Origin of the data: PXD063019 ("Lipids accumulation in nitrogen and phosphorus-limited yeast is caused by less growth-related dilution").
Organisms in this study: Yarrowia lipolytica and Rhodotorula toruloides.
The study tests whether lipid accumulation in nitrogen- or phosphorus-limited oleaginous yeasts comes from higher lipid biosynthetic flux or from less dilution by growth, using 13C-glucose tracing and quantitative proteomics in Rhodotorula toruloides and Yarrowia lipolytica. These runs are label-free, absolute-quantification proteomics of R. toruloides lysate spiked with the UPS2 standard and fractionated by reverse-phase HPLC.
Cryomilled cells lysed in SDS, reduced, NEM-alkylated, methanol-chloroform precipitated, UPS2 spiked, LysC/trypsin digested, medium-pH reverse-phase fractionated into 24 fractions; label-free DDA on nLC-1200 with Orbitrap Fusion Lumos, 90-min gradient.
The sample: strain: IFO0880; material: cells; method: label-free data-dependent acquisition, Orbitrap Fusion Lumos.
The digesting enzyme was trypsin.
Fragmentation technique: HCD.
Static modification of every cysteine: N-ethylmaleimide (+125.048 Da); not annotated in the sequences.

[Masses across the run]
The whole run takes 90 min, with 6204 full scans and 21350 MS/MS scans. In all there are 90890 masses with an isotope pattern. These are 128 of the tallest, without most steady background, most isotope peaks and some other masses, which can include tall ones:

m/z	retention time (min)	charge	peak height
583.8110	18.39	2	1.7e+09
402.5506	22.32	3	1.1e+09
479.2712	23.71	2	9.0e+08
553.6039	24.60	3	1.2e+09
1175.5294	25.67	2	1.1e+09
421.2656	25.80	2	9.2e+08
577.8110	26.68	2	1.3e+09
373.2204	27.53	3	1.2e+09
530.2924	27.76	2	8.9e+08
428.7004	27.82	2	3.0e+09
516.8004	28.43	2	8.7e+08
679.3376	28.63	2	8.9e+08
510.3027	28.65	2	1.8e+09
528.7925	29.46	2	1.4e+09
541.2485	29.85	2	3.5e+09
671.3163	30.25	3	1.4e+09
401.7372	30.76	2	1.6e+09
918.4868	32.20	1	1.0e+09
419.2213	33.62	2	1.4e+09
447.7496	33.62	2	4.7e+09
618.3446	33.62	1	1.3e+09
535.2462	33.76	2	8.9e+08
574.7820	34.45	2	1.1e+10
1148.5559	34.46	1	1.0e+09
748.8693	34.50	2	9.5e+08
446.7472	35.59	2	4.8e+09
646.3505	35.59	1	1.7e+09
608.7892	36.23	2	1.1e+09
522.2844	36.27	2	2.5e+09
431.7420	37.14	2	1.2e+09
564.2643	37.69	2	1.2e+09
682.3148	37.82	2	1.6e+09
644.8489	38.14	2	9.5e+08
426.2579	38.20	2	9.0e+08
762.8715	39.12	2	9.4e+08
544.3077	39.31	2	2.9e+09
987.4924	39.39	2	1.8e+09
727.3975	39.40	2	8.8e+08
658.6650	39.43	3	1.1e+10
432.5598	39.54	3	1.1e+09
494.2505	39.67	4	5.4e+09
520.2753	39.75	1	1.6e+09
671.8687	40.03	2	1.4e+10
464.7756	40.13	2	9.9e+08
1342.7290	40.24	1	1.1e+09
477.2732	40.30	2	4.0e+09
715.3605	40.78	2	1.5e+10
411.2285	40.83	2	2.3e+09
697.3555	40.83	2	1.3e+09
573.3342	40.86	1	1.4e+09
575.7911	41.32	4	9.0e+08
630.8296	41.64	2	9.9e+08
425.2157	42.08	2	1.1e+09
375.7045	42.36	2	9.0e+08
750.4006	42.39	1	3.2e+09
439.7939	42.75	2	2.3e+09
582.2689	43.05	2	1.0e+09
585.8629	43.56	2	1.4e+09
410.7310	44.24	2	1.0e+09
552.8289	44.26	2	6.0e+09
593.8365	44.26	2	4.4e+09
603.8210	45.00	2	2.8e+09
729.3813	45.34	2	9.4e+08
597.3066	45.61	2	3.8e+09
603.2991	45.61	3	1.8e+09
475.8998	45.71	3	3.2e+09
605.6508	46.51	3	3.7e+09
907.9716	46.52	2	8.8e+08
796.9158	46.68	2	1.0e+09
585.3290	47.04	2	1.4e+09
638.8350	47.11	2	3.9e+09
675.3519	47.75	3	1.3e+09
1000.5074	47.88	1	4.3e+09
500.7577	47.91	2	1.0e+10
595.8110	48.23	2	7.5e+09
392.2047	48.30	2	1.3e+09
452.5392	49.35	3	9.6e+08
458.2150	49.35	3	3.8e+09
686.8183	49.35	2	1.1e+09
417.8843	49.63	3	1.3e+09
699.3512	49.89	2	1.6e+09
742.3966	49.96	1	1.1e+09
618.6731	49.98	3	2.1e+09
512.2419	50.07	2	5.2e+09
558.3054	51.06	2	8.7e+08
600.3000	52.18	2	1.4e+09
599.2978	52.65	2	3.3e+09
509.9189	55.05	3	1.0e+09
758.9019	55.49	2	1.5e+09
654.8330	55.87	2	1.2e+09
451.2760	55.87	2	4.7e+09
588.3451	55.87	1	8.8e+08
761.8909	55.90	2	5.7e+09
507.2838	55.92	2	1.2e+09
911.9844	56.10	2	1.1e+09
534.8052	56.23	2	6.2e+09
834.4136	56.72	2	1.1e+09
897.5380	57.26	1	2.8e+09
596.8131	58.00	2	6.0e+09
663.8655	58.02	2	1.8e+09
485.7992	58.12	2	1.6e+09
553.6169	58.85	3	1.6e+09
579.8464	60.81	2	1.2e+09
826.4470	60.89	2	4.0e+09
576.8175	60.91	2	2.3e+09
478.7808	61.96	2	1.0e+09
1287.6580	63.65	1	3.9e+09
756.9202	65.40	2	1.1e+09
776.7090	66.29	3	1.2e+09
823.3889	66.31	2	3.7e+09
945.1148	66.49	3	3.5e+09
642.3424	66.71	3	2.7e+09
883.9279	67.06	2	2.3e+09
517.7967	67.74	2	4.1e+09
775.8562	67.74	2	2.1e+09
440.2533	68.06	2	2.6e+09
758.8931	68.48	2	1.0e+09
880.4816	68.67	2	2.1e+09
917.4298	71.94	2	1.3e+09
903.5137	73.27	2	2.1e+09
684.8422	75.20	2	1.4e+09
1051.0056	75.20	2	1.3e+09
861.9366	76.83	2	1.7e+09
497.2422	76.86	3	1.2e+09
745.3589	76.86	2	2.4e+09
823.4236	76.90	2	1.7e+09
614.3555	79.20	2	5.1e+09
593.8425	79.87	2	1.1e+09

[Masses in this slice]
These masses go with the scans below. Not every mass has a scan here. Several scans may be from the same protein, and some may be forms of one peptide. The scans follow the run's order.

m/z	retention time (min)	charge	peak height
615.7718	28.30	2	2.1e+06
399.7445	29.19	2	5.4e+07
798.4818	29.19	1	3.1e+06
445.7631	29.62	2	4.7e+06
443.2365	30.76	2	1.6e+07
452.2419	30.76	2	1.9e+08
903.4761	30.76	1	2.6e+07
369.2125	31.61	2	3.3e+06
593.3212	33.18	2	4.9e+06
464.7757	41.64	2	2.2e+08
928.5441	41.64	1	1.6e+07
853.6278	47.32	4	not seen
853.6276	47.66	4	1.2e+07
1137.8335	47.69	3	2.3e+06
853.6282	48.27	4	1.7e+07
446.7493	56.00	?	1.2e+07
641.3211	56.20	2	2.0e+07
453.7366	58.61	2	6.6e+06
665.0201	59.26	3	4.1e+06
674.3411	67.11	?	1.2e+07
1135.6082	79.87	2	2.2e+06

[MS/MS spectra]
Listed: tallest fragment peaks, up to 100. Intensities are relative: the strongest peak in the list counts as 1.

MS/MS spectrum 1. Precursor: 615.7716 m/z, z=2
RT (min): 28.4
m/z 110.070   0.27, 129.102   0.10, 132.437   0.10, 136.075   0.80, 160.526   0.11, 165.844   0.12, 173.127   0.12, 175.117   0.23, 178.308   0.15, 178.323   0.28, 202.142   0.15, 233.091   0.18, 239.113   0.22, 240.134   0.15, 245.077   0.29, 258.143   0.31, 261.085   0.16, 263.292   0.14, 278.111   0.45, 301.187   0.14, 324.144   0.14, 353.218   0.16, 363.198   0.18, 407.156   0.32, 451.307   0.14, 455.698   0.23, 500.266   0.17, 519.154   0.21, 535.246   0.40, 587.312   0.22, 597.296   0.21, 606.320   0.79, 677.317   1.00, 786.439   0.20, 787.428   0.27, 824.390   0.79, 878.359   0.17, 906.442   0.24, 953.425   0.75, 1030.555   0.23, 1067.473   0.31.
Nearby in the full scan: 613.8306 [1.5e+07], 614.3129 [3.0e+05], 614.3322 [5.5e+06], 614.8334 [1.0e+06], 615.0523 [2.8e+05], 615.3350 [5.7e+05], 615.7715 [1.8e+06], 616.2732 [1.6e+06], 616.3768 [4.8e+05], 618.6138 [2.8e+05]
Sequence: YNEFAAGDTSR
Confidence: very high, 99%
Annotation: 136.075 [imm(Y)], 175.117 [y1], 261.085 [b2-NH3], 278.111 [b2], 363.198 [y3], 407.156 [b3], 535.246 [y5], 677.317 [y7], 824.390 [y8], 953.425 [y9], 1067.473 [y10]

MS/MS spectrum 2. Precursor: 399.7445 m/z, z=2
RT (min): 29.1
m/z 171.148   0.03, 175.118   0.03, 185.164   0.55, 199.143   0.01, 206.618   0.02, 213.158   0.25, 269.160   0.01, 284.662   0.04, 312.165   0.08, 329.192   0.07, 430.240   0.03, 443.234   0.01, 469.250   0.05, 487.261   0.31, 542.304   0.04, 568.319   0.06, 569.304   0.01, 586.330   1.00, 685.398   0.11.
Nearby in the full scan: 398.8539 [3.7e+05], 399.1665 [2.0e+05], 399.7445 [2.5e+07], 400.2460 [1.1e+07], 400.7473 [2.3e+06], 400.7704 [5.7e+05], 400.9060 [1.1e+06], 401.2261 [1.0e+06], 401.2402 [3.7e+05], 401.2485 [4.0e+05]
Sequence: IVVGTPGR
Confidence: very high, 99%
Annotation: 171.148 [int(VV-CO)], 175.118 [y1], 185.164 [a2], 199.143 [int(VV)], 206.618 [y4-H2O++], 213.158 [b2], 284.662 [y6-H2O++], 312.165 [y3-NH3], 329.192 [y3], 430.240 [y4], 469.250 [y5-H2O], 487.261 [y5], 568.319 [y6-H2O], 569.304 [y6-NH3], 586.330 [y6], 685.398 [y7]

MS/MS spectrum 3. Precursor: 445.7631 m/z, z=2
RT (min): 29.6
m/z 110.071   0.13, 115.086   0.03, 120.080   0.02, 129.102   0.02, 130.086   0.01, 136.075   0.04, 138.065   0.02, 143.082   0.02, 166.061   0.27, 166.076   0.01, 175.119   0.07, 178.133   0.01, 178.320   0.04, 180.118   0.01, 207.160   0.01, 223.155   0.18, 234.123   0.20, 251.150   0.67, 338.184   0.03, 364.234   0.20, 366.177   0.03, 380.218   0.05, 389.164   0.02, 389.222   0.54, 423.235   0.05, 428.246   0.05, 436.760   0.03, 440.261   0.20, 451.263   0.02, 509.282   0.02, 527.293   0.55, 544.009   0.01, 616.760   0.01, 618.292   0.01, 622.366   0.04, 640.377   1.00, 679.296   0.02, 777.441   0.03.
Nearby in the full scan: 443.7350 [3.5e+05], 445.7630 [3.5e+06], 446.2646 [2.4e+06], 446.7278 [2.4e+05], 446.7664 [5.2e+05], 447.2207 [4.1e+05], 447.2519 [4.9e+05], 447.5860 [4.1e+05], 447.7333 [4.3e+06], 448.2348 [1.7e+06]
Sequence: IHLSPPAR
Confidence: very high, 99%
Annotation: 110.071 [imm(H)], 175.119 [y1], 223.155 [a2], 251.150 [b2], 338.184 [int(HLS)], 364.234 [b3], 380.218 [y7-H2O++], 389.222 [y7++], 423.235 [y4-NH3], 436.760 [prec-H2O++], 440.261 [y4], 451.263 [b4], 509.282 [y5-H2O], 527.293 [y5], 622.366 [y6-H2O], 640.377 [y6], 777.441 [y7]

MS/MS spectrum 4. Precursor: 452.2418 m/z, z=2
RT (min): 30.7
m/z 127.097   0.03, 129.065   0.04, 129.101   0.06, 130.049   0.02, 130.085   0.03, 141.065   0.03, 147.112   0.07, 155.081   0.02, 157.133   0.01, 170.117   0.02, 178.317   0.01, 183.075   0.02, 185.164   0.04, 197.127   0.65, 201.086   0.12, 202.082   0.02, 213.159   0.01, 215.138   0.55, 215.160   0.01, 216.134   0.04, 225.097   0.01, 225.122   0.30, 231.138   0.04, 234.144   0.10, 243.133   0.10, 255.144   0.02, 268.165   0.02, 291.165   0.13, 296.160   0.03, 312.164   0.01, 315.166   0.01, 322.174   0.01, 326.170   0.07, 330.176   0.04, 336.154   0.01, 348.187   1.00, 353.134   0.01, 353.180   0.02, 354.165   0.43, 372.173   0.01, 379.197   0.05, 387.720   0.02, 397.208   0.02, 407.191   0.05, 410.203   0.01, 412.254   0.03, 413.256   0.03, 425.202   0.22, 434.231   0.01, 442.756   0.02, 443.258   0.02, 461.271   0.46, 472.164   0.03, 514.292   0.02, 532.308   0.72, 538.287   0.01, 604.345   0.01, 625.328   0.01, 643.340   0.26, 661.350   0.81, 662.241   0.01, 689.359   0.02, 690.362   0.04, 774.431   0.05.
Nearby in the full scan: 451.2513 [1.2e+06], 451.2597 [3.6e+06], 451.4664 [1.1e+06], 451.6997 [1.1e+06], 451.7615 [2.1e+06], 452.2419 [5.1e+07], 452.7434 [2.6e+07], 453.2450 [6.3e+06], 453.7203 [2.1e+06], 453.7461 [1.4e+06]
Sequence: ELEALGGSK
Confidence: very high, 99%
Annotation: 129.101 [y1-H2O], 130.085 [y1-NH3], 147.112 [y1], 183.075 [int(EA-H2O)], 201.086 [int(EA)], 202.082 [int(GGS)], 215.138 [a2], 216.134 [y2-H2O], 225.122 [b2-H2O], 231.138 [y5++], 234.144 [y2], 243.133 [b2], 291.165 [y3], 315.166 [int(LGGS)], 322.174 [y7-H2O++], 330.176 [y4-H2O], 348.187 [y4], 354.165 [b3-H2O], 372.173 [b3], 387.720 [y8++], 425.202 [b4-H2O], 443.258 [y5-H2O], 461.271 [y5], 514.292 [y6-H2O], 532.308 [y6], 538.287 [b5-H2O], 643.340 [y7-H2O], 661.350 [y7], 774.431 [y8]

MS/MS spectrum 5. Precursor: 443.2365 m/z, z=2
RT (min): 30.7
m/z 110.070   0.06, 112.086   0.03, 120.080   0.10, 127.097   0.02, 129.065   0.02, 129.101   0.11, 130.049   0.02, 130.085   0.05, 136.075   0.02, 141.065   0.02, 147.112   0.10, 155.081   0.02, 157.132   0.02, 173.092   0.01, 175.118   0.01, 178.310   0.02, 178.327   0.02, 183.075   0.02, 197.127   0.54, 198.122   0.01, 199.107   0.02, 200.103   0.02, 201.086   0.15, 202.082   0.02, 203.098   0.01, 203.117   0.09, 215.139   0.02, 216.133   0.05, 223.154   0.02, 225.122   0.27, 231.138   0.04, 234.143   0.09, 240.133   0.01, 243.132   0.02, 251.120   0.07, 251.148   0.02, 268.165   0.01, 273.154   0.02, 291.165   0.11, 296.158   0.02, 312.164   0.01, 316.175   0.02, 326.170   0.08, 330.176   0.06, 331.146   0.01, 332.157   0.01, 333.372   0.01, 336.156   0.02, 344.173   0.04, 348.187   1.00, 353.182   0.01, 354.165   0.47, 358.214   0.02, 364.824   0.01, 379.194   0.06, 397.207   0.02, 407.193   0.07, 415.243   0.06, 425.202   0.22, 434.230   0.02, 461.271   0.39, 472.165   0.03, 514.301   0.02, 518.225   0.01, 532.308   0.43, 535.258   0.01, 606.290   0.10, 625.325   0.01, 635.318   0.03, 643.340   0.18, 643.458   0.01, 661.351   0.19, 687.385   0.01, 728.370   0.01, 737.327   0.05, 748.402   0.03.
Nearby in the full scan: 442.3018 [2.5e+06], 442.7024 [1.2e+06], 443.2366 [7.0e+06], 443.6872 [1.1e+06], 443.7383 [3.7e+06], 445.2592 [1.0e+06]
Relative to scan 4, the neutral mass is about 18.01 Da lighter. The peaks in common include that scan's b2, y1, y2, y3, y4, y5, y5++ and y6. Shifted by that mass: that scan's b3 to 354.165, y7 to 643.340.
Sequence: ELE(-h2o)ALGGSK
Confidence: moderate, 70%
Not ruled out: E(-h2o)LEALGGSK (very low, 15%)
Same sequence; the site is what is uncertain.
Annotation (first sequence): 129.101 [y1-H2O], 130.085 [y1-NH3], 147.112 [y1], 155.081 [int(E(-h2o)A-CO)], 183.075 [int(E(-h2o)A)], 202.082 [int(GGS)], 215.139 [a2], 216.133 [y2-H2O], 225.122 [b2-H2O], 231.138 [y5++], 234.143 [y2], 243.132 [b2], 273.154 [y3-H2O], 291.165 [y3], 296.158 [int(LE(-h2o)A)], 326.170 [a3], 330.176 [y4-H2O], 336.156 [b3-H2O], 348.187 [y4], 353.182 [int(E(-h2o)ALG)], 354.165 [b3], 397.207 [a4], 407.193 [b4-H2O], 425.202 [b4], 434.230 [prec-H2O++], 461.271 [y5], 514.301 [y6-H2O], 532.308 [y6], 625.325 [y7-H2O], 643.340 [y7]

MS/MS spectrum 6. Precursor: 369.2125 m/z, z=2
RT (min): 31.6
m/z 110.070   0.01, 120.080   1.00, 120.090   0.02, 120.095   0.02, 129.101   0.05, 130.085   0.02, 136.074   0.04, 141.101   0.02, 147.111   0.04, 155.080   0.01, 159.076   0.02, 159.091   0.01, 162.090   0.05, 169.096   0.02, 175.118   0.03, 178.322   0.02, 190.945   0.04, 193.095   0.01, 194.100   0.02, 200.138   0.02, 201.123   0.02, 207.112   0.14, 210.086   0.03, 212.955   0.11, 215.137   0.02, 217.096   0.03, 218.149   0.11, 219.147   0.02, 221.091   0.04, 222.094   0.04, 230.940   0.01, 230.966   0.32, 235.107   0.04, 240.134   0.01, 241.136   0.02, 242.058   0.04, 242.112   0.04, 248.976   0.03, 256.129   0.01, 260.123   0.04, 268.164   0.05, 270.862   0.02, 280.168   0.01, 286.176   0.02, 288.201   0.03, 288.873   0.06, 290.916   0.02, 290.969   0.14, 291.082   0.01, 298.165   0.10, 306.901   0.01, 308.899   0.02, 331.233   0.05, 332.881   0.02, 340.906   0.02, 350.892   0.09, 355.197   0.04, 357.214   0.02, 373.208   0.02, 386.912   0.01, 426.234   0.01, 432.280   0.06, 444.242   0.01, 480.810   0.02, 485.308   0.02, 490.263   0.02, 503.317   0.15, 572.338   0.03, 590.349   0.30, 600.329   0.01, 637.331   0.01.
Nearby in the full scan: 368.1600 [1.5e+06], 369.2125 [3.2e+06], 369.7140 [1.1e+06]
Sequence: FSATLAK
Confidence: very high, 99%
Annotation: 120.080 [imm(F)], 129.101 [y1-H2O], 130.085 [y1-NH3], 147.111 [y1], 159.076 [int(SA)], 200.138 [y2-H2O], 201.123 [y2-NH3], 207.112 [a2], 215.137 [int(TL)], 217.096 [b2-H2O], 218.149 [y2], 235.107 [b2], 242.112 [int(SAT-H2O)], 260.123 [int(SAT)], 268.164 [int(ATL-H2O)], 286.176 [int(ATL)], 331.233 [y3], 357.214 [int(ATLA)], 373.208 [int(SATL)], 432.280 [y4], 485.308 [y5-H2O], 503.317 [y5], 572.338 [y6-H2O], 590.349 [y6]

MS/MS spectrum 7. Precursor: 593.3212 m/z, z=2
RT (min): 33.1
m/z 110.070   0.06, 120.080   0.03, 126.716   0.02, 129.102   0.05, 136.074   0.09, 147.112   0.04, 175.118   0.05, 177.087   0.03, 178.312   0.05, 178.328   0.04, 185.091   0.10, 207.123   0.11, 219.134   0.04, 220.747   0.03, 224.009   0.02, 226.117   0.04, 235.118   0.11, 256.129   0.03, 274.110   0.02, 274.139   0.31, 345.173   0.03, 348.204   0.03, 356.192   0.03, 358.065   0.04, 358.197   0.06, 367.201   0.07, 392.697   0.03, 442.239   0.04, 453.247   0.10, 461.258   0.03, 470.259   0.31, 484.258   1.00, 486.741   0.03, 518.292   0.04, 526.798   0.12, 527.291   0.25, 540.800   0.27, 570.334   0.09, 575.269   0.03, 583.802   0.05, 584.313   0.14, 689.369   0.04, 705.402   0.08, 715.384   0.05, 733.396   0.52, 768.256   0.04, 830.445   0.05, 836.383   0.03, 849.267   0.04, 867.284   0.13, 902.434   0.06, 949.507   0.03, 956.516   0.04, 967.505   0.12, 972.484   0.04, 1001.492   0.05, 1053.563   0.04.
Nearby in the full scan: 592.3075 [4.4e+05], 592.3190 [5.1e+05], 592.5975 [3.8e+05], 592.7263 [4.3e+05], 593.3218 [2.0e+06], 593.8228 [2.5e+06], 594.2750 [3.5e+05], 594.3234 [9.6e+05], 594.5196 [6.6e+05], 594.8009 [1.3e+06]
Sequence: RIAQTYPHLS
Confidence: very high, 99%
Annotation: 110.070 [imm(H)], 136.074 [imm(Y)], 207.123 [int(PH-CO)], 219.134 [y2], 235.118 [int(PH)], 348.204 [int(PHL)], 356.192 [y3], 358.197 [b6-H2O++], 367.201 [b6++], 453.247 [y4], 484.258 [b8++], 540.800 [b9++], 570.334 [b5], 584.313 [prec-H2O++], 705.402 [a6], 715.384 [b6-H2O], 733.396 [b6], 830.445 [b7], 949.507 [b8-H2O], 967.505 [b8]

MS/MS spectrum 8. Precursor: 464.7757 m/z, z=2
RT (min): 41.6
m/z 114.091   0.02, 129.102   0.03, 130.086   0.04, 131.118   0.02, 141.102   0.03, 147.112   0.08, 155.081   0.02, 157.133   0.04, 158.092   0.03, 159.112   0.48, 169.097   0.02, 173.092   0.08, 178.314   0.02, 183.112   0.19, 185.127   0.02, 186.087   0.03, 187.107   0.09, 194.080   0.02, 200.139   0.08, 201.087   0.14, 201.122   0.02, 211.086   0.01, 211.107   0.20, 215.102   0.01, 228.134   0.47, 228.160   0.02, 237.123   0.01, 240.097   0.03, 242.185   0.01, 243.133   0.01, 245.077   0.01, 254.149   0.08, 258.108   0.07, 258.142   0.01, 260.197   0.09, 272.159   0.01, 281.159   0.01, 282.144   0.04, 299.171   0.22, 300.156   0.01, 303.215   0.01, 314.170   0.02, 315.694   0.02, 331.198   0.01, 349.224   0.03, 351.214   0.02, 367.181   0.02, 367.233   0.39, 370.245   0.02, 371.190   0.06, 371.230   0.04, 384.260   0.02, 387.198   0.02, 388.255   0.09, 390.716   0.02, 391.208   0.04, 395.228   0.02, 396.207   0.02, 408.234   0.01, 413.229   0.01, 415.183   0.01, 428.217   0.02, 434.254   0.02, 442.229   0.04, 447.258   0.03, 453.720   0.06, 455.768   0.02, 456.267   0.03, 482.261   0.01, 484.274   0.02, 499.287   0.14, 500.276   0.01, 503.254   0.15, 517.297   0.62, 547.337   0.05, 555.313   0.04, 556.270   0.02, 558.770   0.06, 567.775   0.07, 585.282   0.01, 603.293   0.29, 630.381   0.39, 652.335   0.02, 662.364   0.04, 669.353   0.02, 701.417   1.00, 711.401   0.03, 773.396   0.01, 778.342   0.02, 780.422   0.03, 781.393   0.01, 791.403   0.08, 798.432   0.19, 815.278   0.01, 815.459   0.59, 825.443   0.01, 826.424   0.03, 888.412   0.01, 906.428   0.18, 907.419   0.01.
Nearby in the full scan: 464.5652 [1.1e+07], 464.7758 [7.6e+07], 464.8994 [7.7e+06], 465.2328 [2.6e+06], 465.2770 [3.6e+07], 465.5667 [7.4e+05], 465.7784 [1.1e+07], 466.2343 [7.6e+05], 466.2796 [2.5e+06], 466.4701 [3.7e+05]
Sequence: LNAIEQLK
Confidence: very high, 99%
Annotation: 129.102 [y1-H2O], 130.086 [y1-NH3], 147.112 [y1], 157.133 [int(AI-CO)], 158.092 [int(NA-CO)], 185.127 [int(AI)], 186.087 [int(NA)], 200.139 [a2], 211.107 [b2-NH3], 228.134 [b2], 240.097 [int(EQ-H2O)], 242.185 [y2-H2O], 243.133 [int(IE)], 258.108 [int(EQ)], 260.197 [y2], 281.159 [b3-H2O], 282.144 [b3-NH3], 299.171 [b3], 314.170 [int(AIE)], 315.694 [y5++], 351.214 [y6++], 370.245 [y3-H2O], 371.190 [int(IEQ)], 371.230 [y3-NH3], 388.255 [y3], 395.228 [b4-NH3], 408.234 [y7++], 442.229 [int(AIEQ)], 455.768 [prec-H2O++], 456.267 [prec-NH3++], 484.274 [int(IEQL)], 499.287 [y4-H2O], 517.297 [y4], 630.381 [y5], 652.335 [b6-NH3], 669.353 [b6], 701.417 [y6], 798.432 [y7-NH3], 815.459 [y7]
Probable co-eluting peptide: SVAEVDEDLMRK/3 at m/z 464.56, with 187.107 [b2], 258.142 [b3], 303.215 [y2], 434.254 [y3], 547.337 [y4], 662.364 [y5], 791.403 [y6], 906.428 [y7]

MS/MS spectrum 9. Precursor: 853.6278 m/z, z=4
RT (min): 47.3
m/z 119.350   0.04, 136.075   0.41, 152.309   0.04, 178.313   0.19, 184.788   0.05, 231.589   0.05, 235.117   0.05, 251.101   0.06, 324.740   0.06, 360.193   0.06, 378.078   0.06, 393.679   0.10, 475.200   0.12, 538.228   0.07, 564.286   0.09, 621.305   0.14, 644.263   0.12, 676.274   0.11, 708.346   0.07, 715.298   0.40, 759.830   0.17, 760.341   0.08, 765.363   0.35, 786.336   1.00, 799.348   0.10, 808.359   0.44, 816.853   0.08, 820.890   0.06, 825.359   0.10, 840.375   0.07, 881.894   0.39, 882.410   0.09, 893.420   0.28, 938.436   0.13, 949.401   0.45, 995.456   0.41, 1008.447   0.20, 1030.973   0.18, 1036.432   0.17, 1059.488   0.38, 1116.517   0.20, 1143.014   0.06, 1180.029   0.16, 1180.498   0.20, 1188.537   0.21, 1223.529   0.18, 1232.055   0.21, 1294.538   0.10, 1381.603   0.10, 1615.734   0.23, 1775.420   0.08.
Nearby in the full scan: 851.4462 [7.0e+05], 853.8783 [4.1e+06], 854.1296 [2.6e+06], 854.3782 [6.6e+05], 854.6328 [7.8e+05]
Sequence: REDEGGAAYSGSNGANLFPHSQSAN(deam)GAGSGGFGQR
Confidence: very high, 98%
Annotation: 136.075 [imm(Y)], 235.117 [int(PH)], 251.101 [int(YS)], 360.193 [y3], 393.679 [b8++], 475.200 [b9++], 538.228 [b11-H2O++], 564.286 [y5], 621.305 [y6], 644.263 [b6], 676.274 [b14++], 708.346 [y7], 715.298 [b7], 759.830 [y16++], 765.363 [y8], 786.336 [b8], 799.348 [y17-H2O++], 808.359 [y17++], 816.853 [b17-NH3++], 825.359 [b17++], 840.375 [b25+++], 881.894 [y18++], 893.420 [y10], 938.436 [y19++], 949.401 [b9], 995.456 [y20++], 1008.447 [y11], 1030.973 [y21++], 1036.432 [b10], 1116.517 [y23++], 1180.029 [y25-NH3++], 1180.498 [b12], 1188.537 [y25++], 1223.529 [y26-NH3++], 1232.055 [y26++], 1294.538 [b13], 1381.603 [y15], 1615.734 [y17]

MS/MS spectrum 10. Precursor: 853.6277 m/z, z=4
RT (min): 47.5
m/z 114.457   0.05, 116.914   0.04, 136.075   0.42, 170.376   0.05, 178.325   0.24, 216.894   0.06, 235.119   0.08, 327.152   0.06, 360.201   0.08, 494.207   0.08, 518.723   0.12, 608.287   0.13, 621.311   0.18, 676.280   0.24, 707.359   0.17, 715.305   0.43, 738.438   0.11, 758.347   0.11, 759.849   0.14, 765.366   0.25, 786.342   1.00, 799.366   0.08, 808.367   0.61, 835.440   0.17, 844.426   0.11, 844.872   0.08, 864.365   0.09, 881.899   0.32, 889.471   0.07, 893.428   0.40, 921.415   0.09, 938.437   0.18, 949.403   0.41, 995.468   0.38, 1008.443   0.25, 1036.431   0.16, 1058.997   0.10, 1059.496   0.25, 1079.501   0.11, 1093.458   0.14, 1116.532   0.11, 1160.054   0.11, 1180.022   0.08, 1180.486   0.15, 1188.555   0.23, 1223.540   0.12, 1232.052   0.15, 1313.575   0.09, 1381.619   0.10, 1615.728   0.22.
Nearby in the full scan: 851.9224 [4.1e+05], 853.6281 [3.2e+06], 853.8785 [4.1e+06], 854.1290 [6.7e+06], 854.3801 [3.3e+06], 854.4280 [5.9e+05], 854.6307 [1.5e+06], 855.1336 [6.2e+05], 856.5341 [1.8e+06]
The same precursor as scan 9 and at about the same time. Shared peaks include scan 9's y17, y17++, y18++, y19++, y20++, y23++, y25++ and y26++.
Sequence: REDEGGAAYSGSNGANLFPHSQSAN(deam)GAGSGGFGQR
Confidence: very high, 98%
Annotation: 136.075 [imm(Y)], 235.119 [int(PH)], 360.201 [y3], 518.723 [b10++], 621.311 [y6], 676.280 [b14++], 715.305 [b7], 758.347 [a8], 759.849 [y16++], 765.366 [y8], 786.342 [b8], 799.366 [y17-H2O++], 808.367 [y17++], 881.899 [y18++], 893.428 [y10], 921.415 [a9], 938.437 [y19++], 949.403 [b9], 995.468 [y20++], 1008.443 [y11], 1036.431 [b10], 1059.496 [y22++], 1079.501 [y12], 1093.458 [b11], 1116.532 [y23++], 1180.022 [y25-NH3++], 1180.486 [b12], 1188.555 [y25++], 1223.540 [y26-NH3++], 1232.052 [y26++], 1313.575 [y27++], 1381.619 [y15], 1615.728 [y17]

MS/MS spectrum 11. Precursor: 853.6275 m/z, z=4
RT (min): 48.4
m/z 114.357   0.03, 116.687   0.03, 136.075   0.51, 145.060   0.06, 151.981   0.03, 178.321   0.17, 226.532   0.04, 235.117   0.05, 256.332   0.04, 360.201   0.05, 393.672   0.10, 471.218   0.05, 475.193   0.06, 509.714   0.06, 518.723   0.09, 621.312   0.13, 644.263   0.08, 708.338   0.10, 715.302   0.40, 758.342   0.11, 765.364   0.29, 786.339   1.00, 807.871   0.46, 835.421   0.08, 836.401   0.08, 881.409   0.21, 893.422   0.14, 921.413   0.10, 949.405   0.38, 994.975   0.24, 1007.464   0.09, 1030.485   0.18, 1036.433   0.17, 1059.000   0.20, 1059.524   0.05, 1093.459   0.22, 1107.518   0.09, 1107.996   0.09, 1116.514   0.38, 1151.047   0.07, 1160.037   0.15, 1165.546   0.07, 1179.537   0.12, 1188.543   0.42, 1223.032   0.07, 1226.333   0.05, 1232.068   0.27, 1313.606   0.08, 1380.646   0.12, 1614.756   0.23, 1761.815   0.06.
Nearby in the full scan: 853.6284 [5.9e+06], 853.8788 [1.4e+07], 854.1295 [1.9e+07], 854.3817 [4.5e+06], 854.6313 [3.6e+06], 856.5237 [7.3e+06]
The same precursor as scan 10. A modification may sit on another residue here, which would move the fragments between the two sites. The peaks in common include that scan's b11, y3, y6, y8, y10, y23++, y25++ and y26++.
Sequence: REDEGGAAYSGSN(deam)GANLFPHSQSANGAGSGGFGQR
Confidence: very high, 98%
Annotation: 136.075 [imm(Y)], 145.060 [int(SG)], 360.201 [y3], 393.672 [b8++], 509.714 [b10-H2O++], 518.723 [b10++], 621.312 [y6], 644.263 [b6], 708.338 [y7], 715.302 [b7], 758.342 [a8], 765.364 [y8], 786.339 [b8], 807.871 [y17++], 836.401 [y9], 881.409 [y18++], 893.422 [y10], 921.413 [a9], 949.405 [b9], 994.975 [y20++], 1007.464 [y11], 1030.485 [y21++], 1036.433 [b10], 1059.000 [y22++], 1093.459 [b11], 1107.518 [y23-H2O++], 1107.996 [y23-NH3++], 1116.514 [y23++], 1160.037 [y24++], 1165.546 [y13], 1179.537 [y25-H2O++], 1188.543 [y25++], 1223.032 [y26-H2O++], 1232.068 [y26++], 1313.606 [y27++], 1380.646 [y15], 1614.756 [y17], 1761.815 [y18]

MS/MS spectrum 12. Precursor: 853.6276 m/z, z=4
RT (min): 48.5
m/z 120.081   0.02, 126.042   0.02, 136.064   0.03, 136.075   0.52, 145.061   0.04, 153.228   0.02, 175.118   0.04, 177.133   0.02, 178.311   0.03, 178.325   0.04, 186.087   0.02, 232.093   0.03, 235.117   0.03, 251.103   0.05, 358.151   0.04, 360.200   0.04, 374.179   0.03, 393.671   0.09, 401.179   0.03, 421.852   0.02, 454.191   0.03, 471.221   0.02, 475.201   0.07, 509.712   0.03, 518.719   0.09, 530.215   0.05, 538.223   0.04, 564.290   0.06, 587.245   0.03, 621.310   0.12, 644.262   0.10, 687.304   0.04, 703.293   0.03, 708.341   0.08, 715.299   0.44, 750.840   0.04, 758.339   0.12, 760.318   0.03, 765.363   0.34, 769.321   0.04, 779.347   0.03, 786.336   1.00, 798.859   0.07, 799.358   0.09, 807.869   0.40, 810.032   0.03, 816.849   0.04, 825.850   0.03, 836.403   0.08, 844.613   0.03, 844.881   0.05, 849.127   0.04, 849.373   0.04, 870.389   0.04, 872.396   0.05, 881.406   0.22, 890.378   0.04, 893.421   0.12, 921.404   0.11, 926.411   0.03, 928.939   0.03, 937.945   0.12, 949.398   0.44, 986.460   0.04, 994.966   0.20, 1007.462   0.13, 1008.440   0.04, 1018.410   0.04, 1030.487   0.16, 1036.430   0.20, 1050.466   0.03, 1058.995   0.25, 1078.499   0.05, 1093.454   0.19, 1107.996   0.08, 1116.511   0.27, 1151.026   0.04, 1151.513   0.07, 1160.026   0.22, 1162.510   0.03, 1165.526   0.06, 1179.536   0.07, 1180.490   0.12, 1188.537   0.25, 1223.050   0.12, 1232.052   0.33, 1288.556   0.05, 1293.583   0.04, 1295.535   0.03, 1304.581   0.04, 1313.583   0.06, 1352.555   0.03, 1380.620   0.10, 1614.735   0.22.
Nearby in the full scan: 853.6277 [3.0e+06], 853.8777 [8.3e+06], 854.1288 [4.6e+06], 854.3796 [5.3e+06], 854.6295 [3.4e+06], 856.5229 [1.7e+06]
The same precursor as scan 10. A modification may sit on another residue here, which would move the fragments between the two sites. The peaks in common include scan 10's y3, y6, y8, y10, y23++, y25++, y26++ and y27++.
Sequence: REDEGGAAYSGSN(deam)GANLFPHSQSANGAGSGGFGQR
Confidence: very high, 98%
Annotation: 120.081 [imm(F)], 136.075 [imm(Y)], 145.061 [int(SG)], 175.118 [y1], 186.087 [int(AN)], 232.093 [int(SGS)], 235.117 [int(PH)], 251.103 [int(YS)], 358.151 [b7++], 360.200 [y3], 374.179 [y8-H2O++], 393.671 [b8++], 401.179 [b3], 475.201 [b9++], 509.712 [b10-H2O++], 518.719 [b10++], 530.215 [b4], 538.223 [b11-H2O++], 564.290 [y5], 587.245 [b5], 621.310 [y6], 644.262 [b6], 687.304 [a7], 708.341 [y7], 715.299 [b7], 758.339 [a8], 765.363 [y8], 786.336 [b8], 798.859 [y17-H2O++], 799.358 [y17-NH3++], 807.869 [y17++], 816.849 [b17-H2O++], 825.850 [b17++], 836.403 [y9], 849.127 [prec-H2O++++], 849.373 [prec-NH3++++], 872.396 [y18-H2O++], 881.406 [y18++], 890.378 [b18-H2O++], 893.421 [y10], 921.404 [a9], 928.939 [y19-H2O++], 937.945 [y19++], 949.398 [b9], 986.460 [y20-NH3++], 994.966 [y20++], 1007.462 [y11], 1008.440 [a10], 1030.487 [y21++], 1036.430 [b10], 1058.995 [y22++], 1078.499 [y12], 1093.454 [b11], 1107.996 [y23-NH3++], 1116.511 [y23++], 1151.026 [y24-H2O++], 1151.513 [y24-NH3++], 1160.026 [y24++], 1165.526 [y13], 1179.536 [y25-H2O++], 1180.490 [b12], 1188.537 [y25++], 1223.050 [y26-H2O++], 1232.052 [y26++], 1288.556 [b26++], 1293.583 [y14], 1304.581 [y27-H2O++], 1313.583 [y27++], 1380.620 [y15], 1614.735 [y17]

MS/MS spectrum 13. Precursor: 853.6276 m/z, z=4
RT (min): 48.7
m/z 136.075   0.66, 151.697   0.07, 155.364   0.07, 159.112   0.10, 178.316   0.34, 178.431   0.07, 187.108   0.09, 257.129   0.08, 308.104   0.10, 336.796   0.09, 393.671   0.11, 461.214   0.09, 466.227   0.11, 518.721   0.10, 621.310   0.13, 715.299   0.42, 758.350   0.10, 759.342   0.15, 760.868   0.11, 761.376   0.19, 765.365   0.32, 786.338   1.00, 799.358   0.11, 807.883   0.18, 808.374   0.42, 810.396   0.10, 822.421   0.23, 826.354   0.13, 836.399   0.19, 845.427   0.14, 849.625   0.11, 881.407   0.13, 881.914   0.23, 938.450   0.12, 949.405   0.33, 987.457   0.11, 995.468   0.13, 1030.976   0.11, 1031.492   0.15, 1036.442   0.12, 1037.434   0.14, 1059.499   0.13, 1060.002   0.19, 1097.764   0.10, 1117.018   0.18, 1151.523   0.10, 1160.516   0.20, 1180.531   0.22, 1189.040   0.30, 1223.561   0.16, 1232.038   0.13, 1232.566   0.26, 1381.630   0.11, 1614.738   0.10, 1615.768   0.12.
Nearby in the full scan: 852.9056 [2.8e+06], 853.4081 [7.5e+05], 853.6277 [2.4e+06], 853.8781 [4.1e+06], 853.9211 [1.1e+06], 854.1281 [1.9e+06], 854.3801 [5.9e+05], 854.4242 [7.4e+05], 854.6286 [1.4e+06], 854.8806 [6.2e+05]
Same precursor as scan 12 and at about the same time. A modification may sit on another residue here, which would move the fragments between the two sites. Recurring here: that scan's b10++, y6, y8, y9, y17, y17++, y18++ and y26++.
Sequence: REDEGGAAYSGSNGAN(deam)LFPHSQSANGAGSGGFGQR
Confidence: low, 55%
Not ruled out: REDEGGAAYSGSNGANLFPHSQSAN(deam)GAGSGGFGQR (very low, 15%); REDEGGAAYSGSN(deam)GANLFPHSQSANGAGSGGFGQR (very low, 10%)
Same sequence; the site is what is uncertain.
Annotation (first sequence): 136.075 [imm(Y)], 393.671 [b8++], 518.721 [b10++], 621.310 [y6], 715.299 [b7], 759.342 [y16++], 765.365 [y8], 786.338 [b8], 799.358 [y17-NH3++], 807.883 [y17++], 836.399 [y9], 881.407 [y18++], 881.914 [y18++ isotope], 949.405 [b9], 995.468 [y20++], 1030.976 [y21++], 1036.442 [b10], 1059.499 [y22++], 1060.002 [y22++ isotope], 1151.523 [y24-NH3++], 1223.561 [y26-NH3++], 1232.038 [y26++], 1614.738 [y17]

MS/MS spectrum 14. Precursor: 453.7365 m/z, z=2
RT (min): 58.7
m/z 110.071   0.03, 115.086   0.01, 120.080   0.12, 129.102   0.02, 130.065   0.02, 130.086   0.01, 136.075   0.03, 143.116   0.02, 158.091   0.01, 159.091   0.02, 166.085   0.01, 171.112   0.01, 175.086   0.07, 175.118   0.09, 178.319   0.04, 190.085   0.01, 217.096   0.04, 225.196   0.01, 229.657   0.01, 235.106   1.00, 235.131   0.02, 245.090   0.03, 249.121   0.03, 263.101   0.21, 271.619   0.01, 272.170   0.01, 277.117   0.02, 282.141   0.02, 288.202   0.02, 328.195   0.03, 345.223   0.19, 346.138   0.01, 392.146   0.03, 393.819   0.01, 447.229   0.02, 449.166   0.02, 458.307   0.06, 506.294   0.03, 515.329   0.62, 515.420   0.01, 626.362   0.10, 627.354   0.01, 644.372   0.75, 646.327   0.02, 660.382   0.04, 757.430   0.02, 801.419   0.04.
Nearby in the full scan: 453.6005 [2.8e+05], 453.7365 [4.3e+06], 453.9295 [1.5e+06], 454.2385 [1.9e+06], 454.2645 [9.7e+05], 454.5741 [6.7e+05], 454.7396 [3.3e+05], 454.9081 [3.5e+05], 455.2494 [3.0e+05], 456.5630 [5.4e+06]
Sequence: DFEGLGLR
Confidence: very high, 99%
Annotation: 120.080 [imm(F)], 143.116 [int(GL-CO)], 158.091 [y1-NH3], 171.112 [int(GL)], 175.118 [y1], 229.657 [y4++], 235.106 [a2], 245.090 [b2-H2O], 249.121 [int(FE-CO)], 263.101 [b2], 277.117 [int(FE)], 288.202 [y2], 328.195 [y3-NH3], 345.223 [y3], 392.146 [b3], 449.166 [b4], 458.307 [y4], 515.329 [y5], 626.362 [y6-H2O], 644.372 [y6]

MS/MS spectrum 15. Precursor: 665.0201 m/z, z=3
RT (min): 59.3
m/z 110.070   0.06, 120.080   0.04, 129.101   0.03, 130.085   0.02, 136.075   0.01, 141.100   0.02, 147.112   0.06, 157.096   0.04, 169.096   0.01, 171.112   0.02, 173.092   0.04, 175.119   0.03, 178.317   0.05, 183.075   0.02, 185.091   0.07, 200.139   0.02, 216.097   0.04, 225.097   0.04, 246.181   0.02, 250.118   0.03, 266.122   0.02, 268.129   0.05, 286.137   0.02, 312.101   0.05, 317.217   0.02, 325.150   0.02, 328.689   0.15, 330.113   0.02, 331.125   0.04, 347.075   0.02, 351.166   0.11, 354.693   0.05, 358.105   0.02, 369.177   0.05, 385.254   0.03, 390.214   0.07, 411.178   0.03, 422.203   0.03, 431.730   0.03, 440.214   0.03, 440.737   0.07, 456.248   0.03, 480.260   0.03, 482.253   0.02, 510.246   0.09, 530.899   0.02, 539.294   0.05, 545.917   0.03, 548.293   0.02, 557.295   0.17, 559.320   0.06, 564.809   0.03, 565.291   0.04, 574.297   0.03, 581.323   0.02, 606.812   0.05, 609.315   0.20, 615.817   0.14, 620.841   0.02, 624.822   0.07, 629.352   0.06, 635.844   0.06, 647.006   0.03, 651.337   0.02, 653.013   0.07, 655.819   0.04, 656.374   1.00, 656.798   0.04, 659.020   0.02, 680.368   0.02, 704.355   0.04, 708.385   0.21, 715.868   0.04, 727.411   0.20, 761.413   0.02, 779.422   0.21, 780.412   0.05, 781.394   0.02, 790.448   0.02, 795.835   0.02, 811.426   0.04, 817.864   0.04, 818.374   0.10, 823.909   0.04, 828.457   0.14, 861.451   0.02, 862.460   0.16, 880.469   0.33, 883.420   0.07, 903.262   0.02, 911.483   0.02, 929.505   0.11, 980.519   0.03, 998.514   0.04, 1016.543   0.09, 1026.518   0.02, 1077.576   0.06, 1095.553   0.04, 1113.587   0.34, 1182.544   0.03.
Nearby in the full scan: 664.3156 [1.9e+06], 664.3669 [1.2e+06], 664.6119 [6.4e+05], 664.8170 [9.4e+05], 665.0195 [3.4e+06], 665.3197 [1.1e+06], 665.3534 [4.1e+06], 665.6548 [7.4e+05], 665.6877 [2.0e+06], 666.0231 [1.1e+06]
Sequence: HSWVVVATPSTTAPSSPLR
Confidence: very high, 99%
Annotation: 110.070 [imm(H)], 141.100 [int(AP-CO)], 157.096 [int(PS-CO)], 169.096 [int(AP)], 171.112 [int(VA)], 173.092 [int(AT)], 175.119 [y1], 185.091 [int(PS)], 225.097 [b2], 328.689 [y6++], 354.693 [b6++], 369.177 [int(PSSP)], 385.254 [y3], 390.214 [b7++], 411.178 [b3], 431.730 [b8-H2O++], 440.737 [b8++], 456.248 [y9-H2O++], 480.260 [b9-H2O++], 482.253 [a4], 510.246 [b4], 548.293 [y11-H2O++], 557.295 [y11++], 559.320 [y5], 574.297 [b11-H2O++], 581.323 [a5], 609.315 [b5], 624.822 [b12-H2O++], 656.374 [y6], 659.020 [prec-H2O+++], 708.385 [b6], 727.411 [y7], 761.413 [b7-H2O], 779.422 [b7], 811.426 [y8-NH3], 828.457 [y8], 862.460 [b8-H2O], 880.469 [b8], 929.505 [y9], 1016.543 [y10], 1113.587 [y11]

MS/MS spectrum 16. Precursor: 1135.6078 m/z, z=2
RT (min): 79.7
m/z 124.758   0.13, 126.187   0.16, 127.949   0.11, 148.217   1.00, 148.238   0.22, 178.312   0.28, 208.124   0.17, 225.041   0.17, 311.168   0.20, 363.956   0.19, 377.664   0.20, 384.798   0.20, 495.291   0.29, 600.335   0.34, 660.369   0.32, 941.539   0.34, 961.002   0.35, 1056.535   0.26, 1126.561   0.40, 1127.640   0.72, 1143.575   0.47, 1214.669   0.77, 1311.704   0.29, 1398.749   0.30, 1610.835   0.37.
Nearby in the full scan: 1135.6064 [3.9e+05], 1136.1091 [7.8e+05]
Sequence: VRLEGVTSVSVSPGQNPNVALF
Confidence: high, 90%
Annotation: 311.168 [int(PNV)], 495.291 [int(PNVAL)], 660.369 [y6], 941.539 [b9], 961.002 [b19++], 1056.535 [y10], 1126.561 [y11-NH3], 1127.640 [b11], 1143.575 [y11], 1214.669 [b12], 1311.704 [b13], 1610.835 [b16]

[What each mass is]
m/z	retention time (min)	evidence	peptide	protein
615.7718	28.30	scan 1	YNEFAAGDTSR	Exocyst complex component Sec10-domain containing protein (A0A2T0AA71)
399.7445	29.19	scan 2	IVVGTPGR	ATP-dependent RNA helicase SUB2 (A0A061B046)
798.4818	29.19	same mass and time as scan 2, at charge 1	IVVGTPGR	ATP-dependent RNA helicase SUB2 (A0A061B046)
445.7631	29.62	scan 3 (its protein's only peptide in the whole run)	IHLSPPAR	Uncharacterized protein (A0A0K3CL95) (rests on one peptide)
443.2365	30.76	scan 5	ELE(-h2o)ALGGSK (site uncertain)	Eukaryotic translation initiation factor 2A (A0A0K3CAE2)
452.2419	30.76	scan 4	ELEALGGSK	Eukaryotic translation initiation factor 2A (A0A0K3CAE2)
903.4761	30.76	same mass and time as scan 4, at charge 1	ELEALGGSK	Eukaryotic translation initiation factor 2A (A0A0K3CAE2)
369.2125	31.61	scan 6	FSATLAK	ATP-dependent RNA helicase SUB2 (A0A061B046)
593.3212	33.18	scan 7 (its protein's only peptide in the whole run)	RIAQTYPHLS	Proteophosphoglycan 5 (A0A2T0A750) (rests on one peptide)
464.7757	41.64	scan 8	LNAIEQLK	Eukaryotic translation initiation factor 2A (A0A0K3CAE2)
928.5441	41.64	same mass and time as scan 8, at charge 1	LNAIEQLK	Eukaryotic translation initiation factor 2A (A0A0K3CAE2)
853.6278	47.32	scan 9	REDEGGAAYSGSNGANLFPHSQSAN(deam)GAGSGGFGQR	Eukaryotic translation initiation factor 2A (A0A0K3CAE2)
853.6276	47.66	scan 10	REDEGGAAYSGSNGANLFPHSQSAN(deam)GAGSGGFGQR	Eukaryotic translation initiation factor 2A (A0A0K3CAE2)
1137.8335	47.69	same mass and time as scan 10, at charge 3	REDEGGAAYSGSNGANLFPHSQSAN(deam)GAGSGGFGQR	Eukaryotic translation initiation factor 2A (A0A0K3CAE2)
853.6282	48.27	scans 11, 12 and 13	REDEGGAAYSGSN(deam)GANLFPHSQSANGAGSGGFGQR	Eukaryotic translation initiation factor 2A (A0A0K3CAE2)
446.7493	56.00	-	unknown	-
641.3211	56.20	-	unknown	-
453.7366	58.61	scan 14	DFEGLGLR	Exocyst complex component Sec10-domain containing protein (A0A2T0AA71)
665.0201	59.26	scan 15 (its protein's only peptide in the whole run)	HSWVVVATPSTTAPSSPLR	Ca3427-like PBP 2 domain-containing protein (A0A2S9ZXM1) (rests on one peptide)
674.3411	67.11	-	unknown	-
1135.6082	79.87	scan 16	VRLEGVTSVSVSPGQNPNVALF	Eukaryotic translation initiation factor 2A (A0A0K3CAE2)

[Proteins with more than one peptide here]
- Scans 1 and 14: 2 peptides of Exocyst complex component Sec10-domain containing protein (AAT19DRAFT_13923, A0A2T0AA71). These scans cover residues 163-173 and 1045-1052 of its 1071 residues.
- Scans 2 and 6: 2 peptides of ATP-dependent RNA helicase SUB2 (RHTO0S_05e02608g, A0A061B046). These scans cover residues 183-190 and 242-248 of its 441 residues.
- Scans 4, 5, 8, 9, 10, 11, 12, 13 and 16: 4 peptides of Eukaryotic translation initiation factor 2A (FGENESH: predicted gene_2.535, A0A0K3CAE2). These scans cover residues 165-186, 462-496, 581-588 and 614-622 of its 622 residues.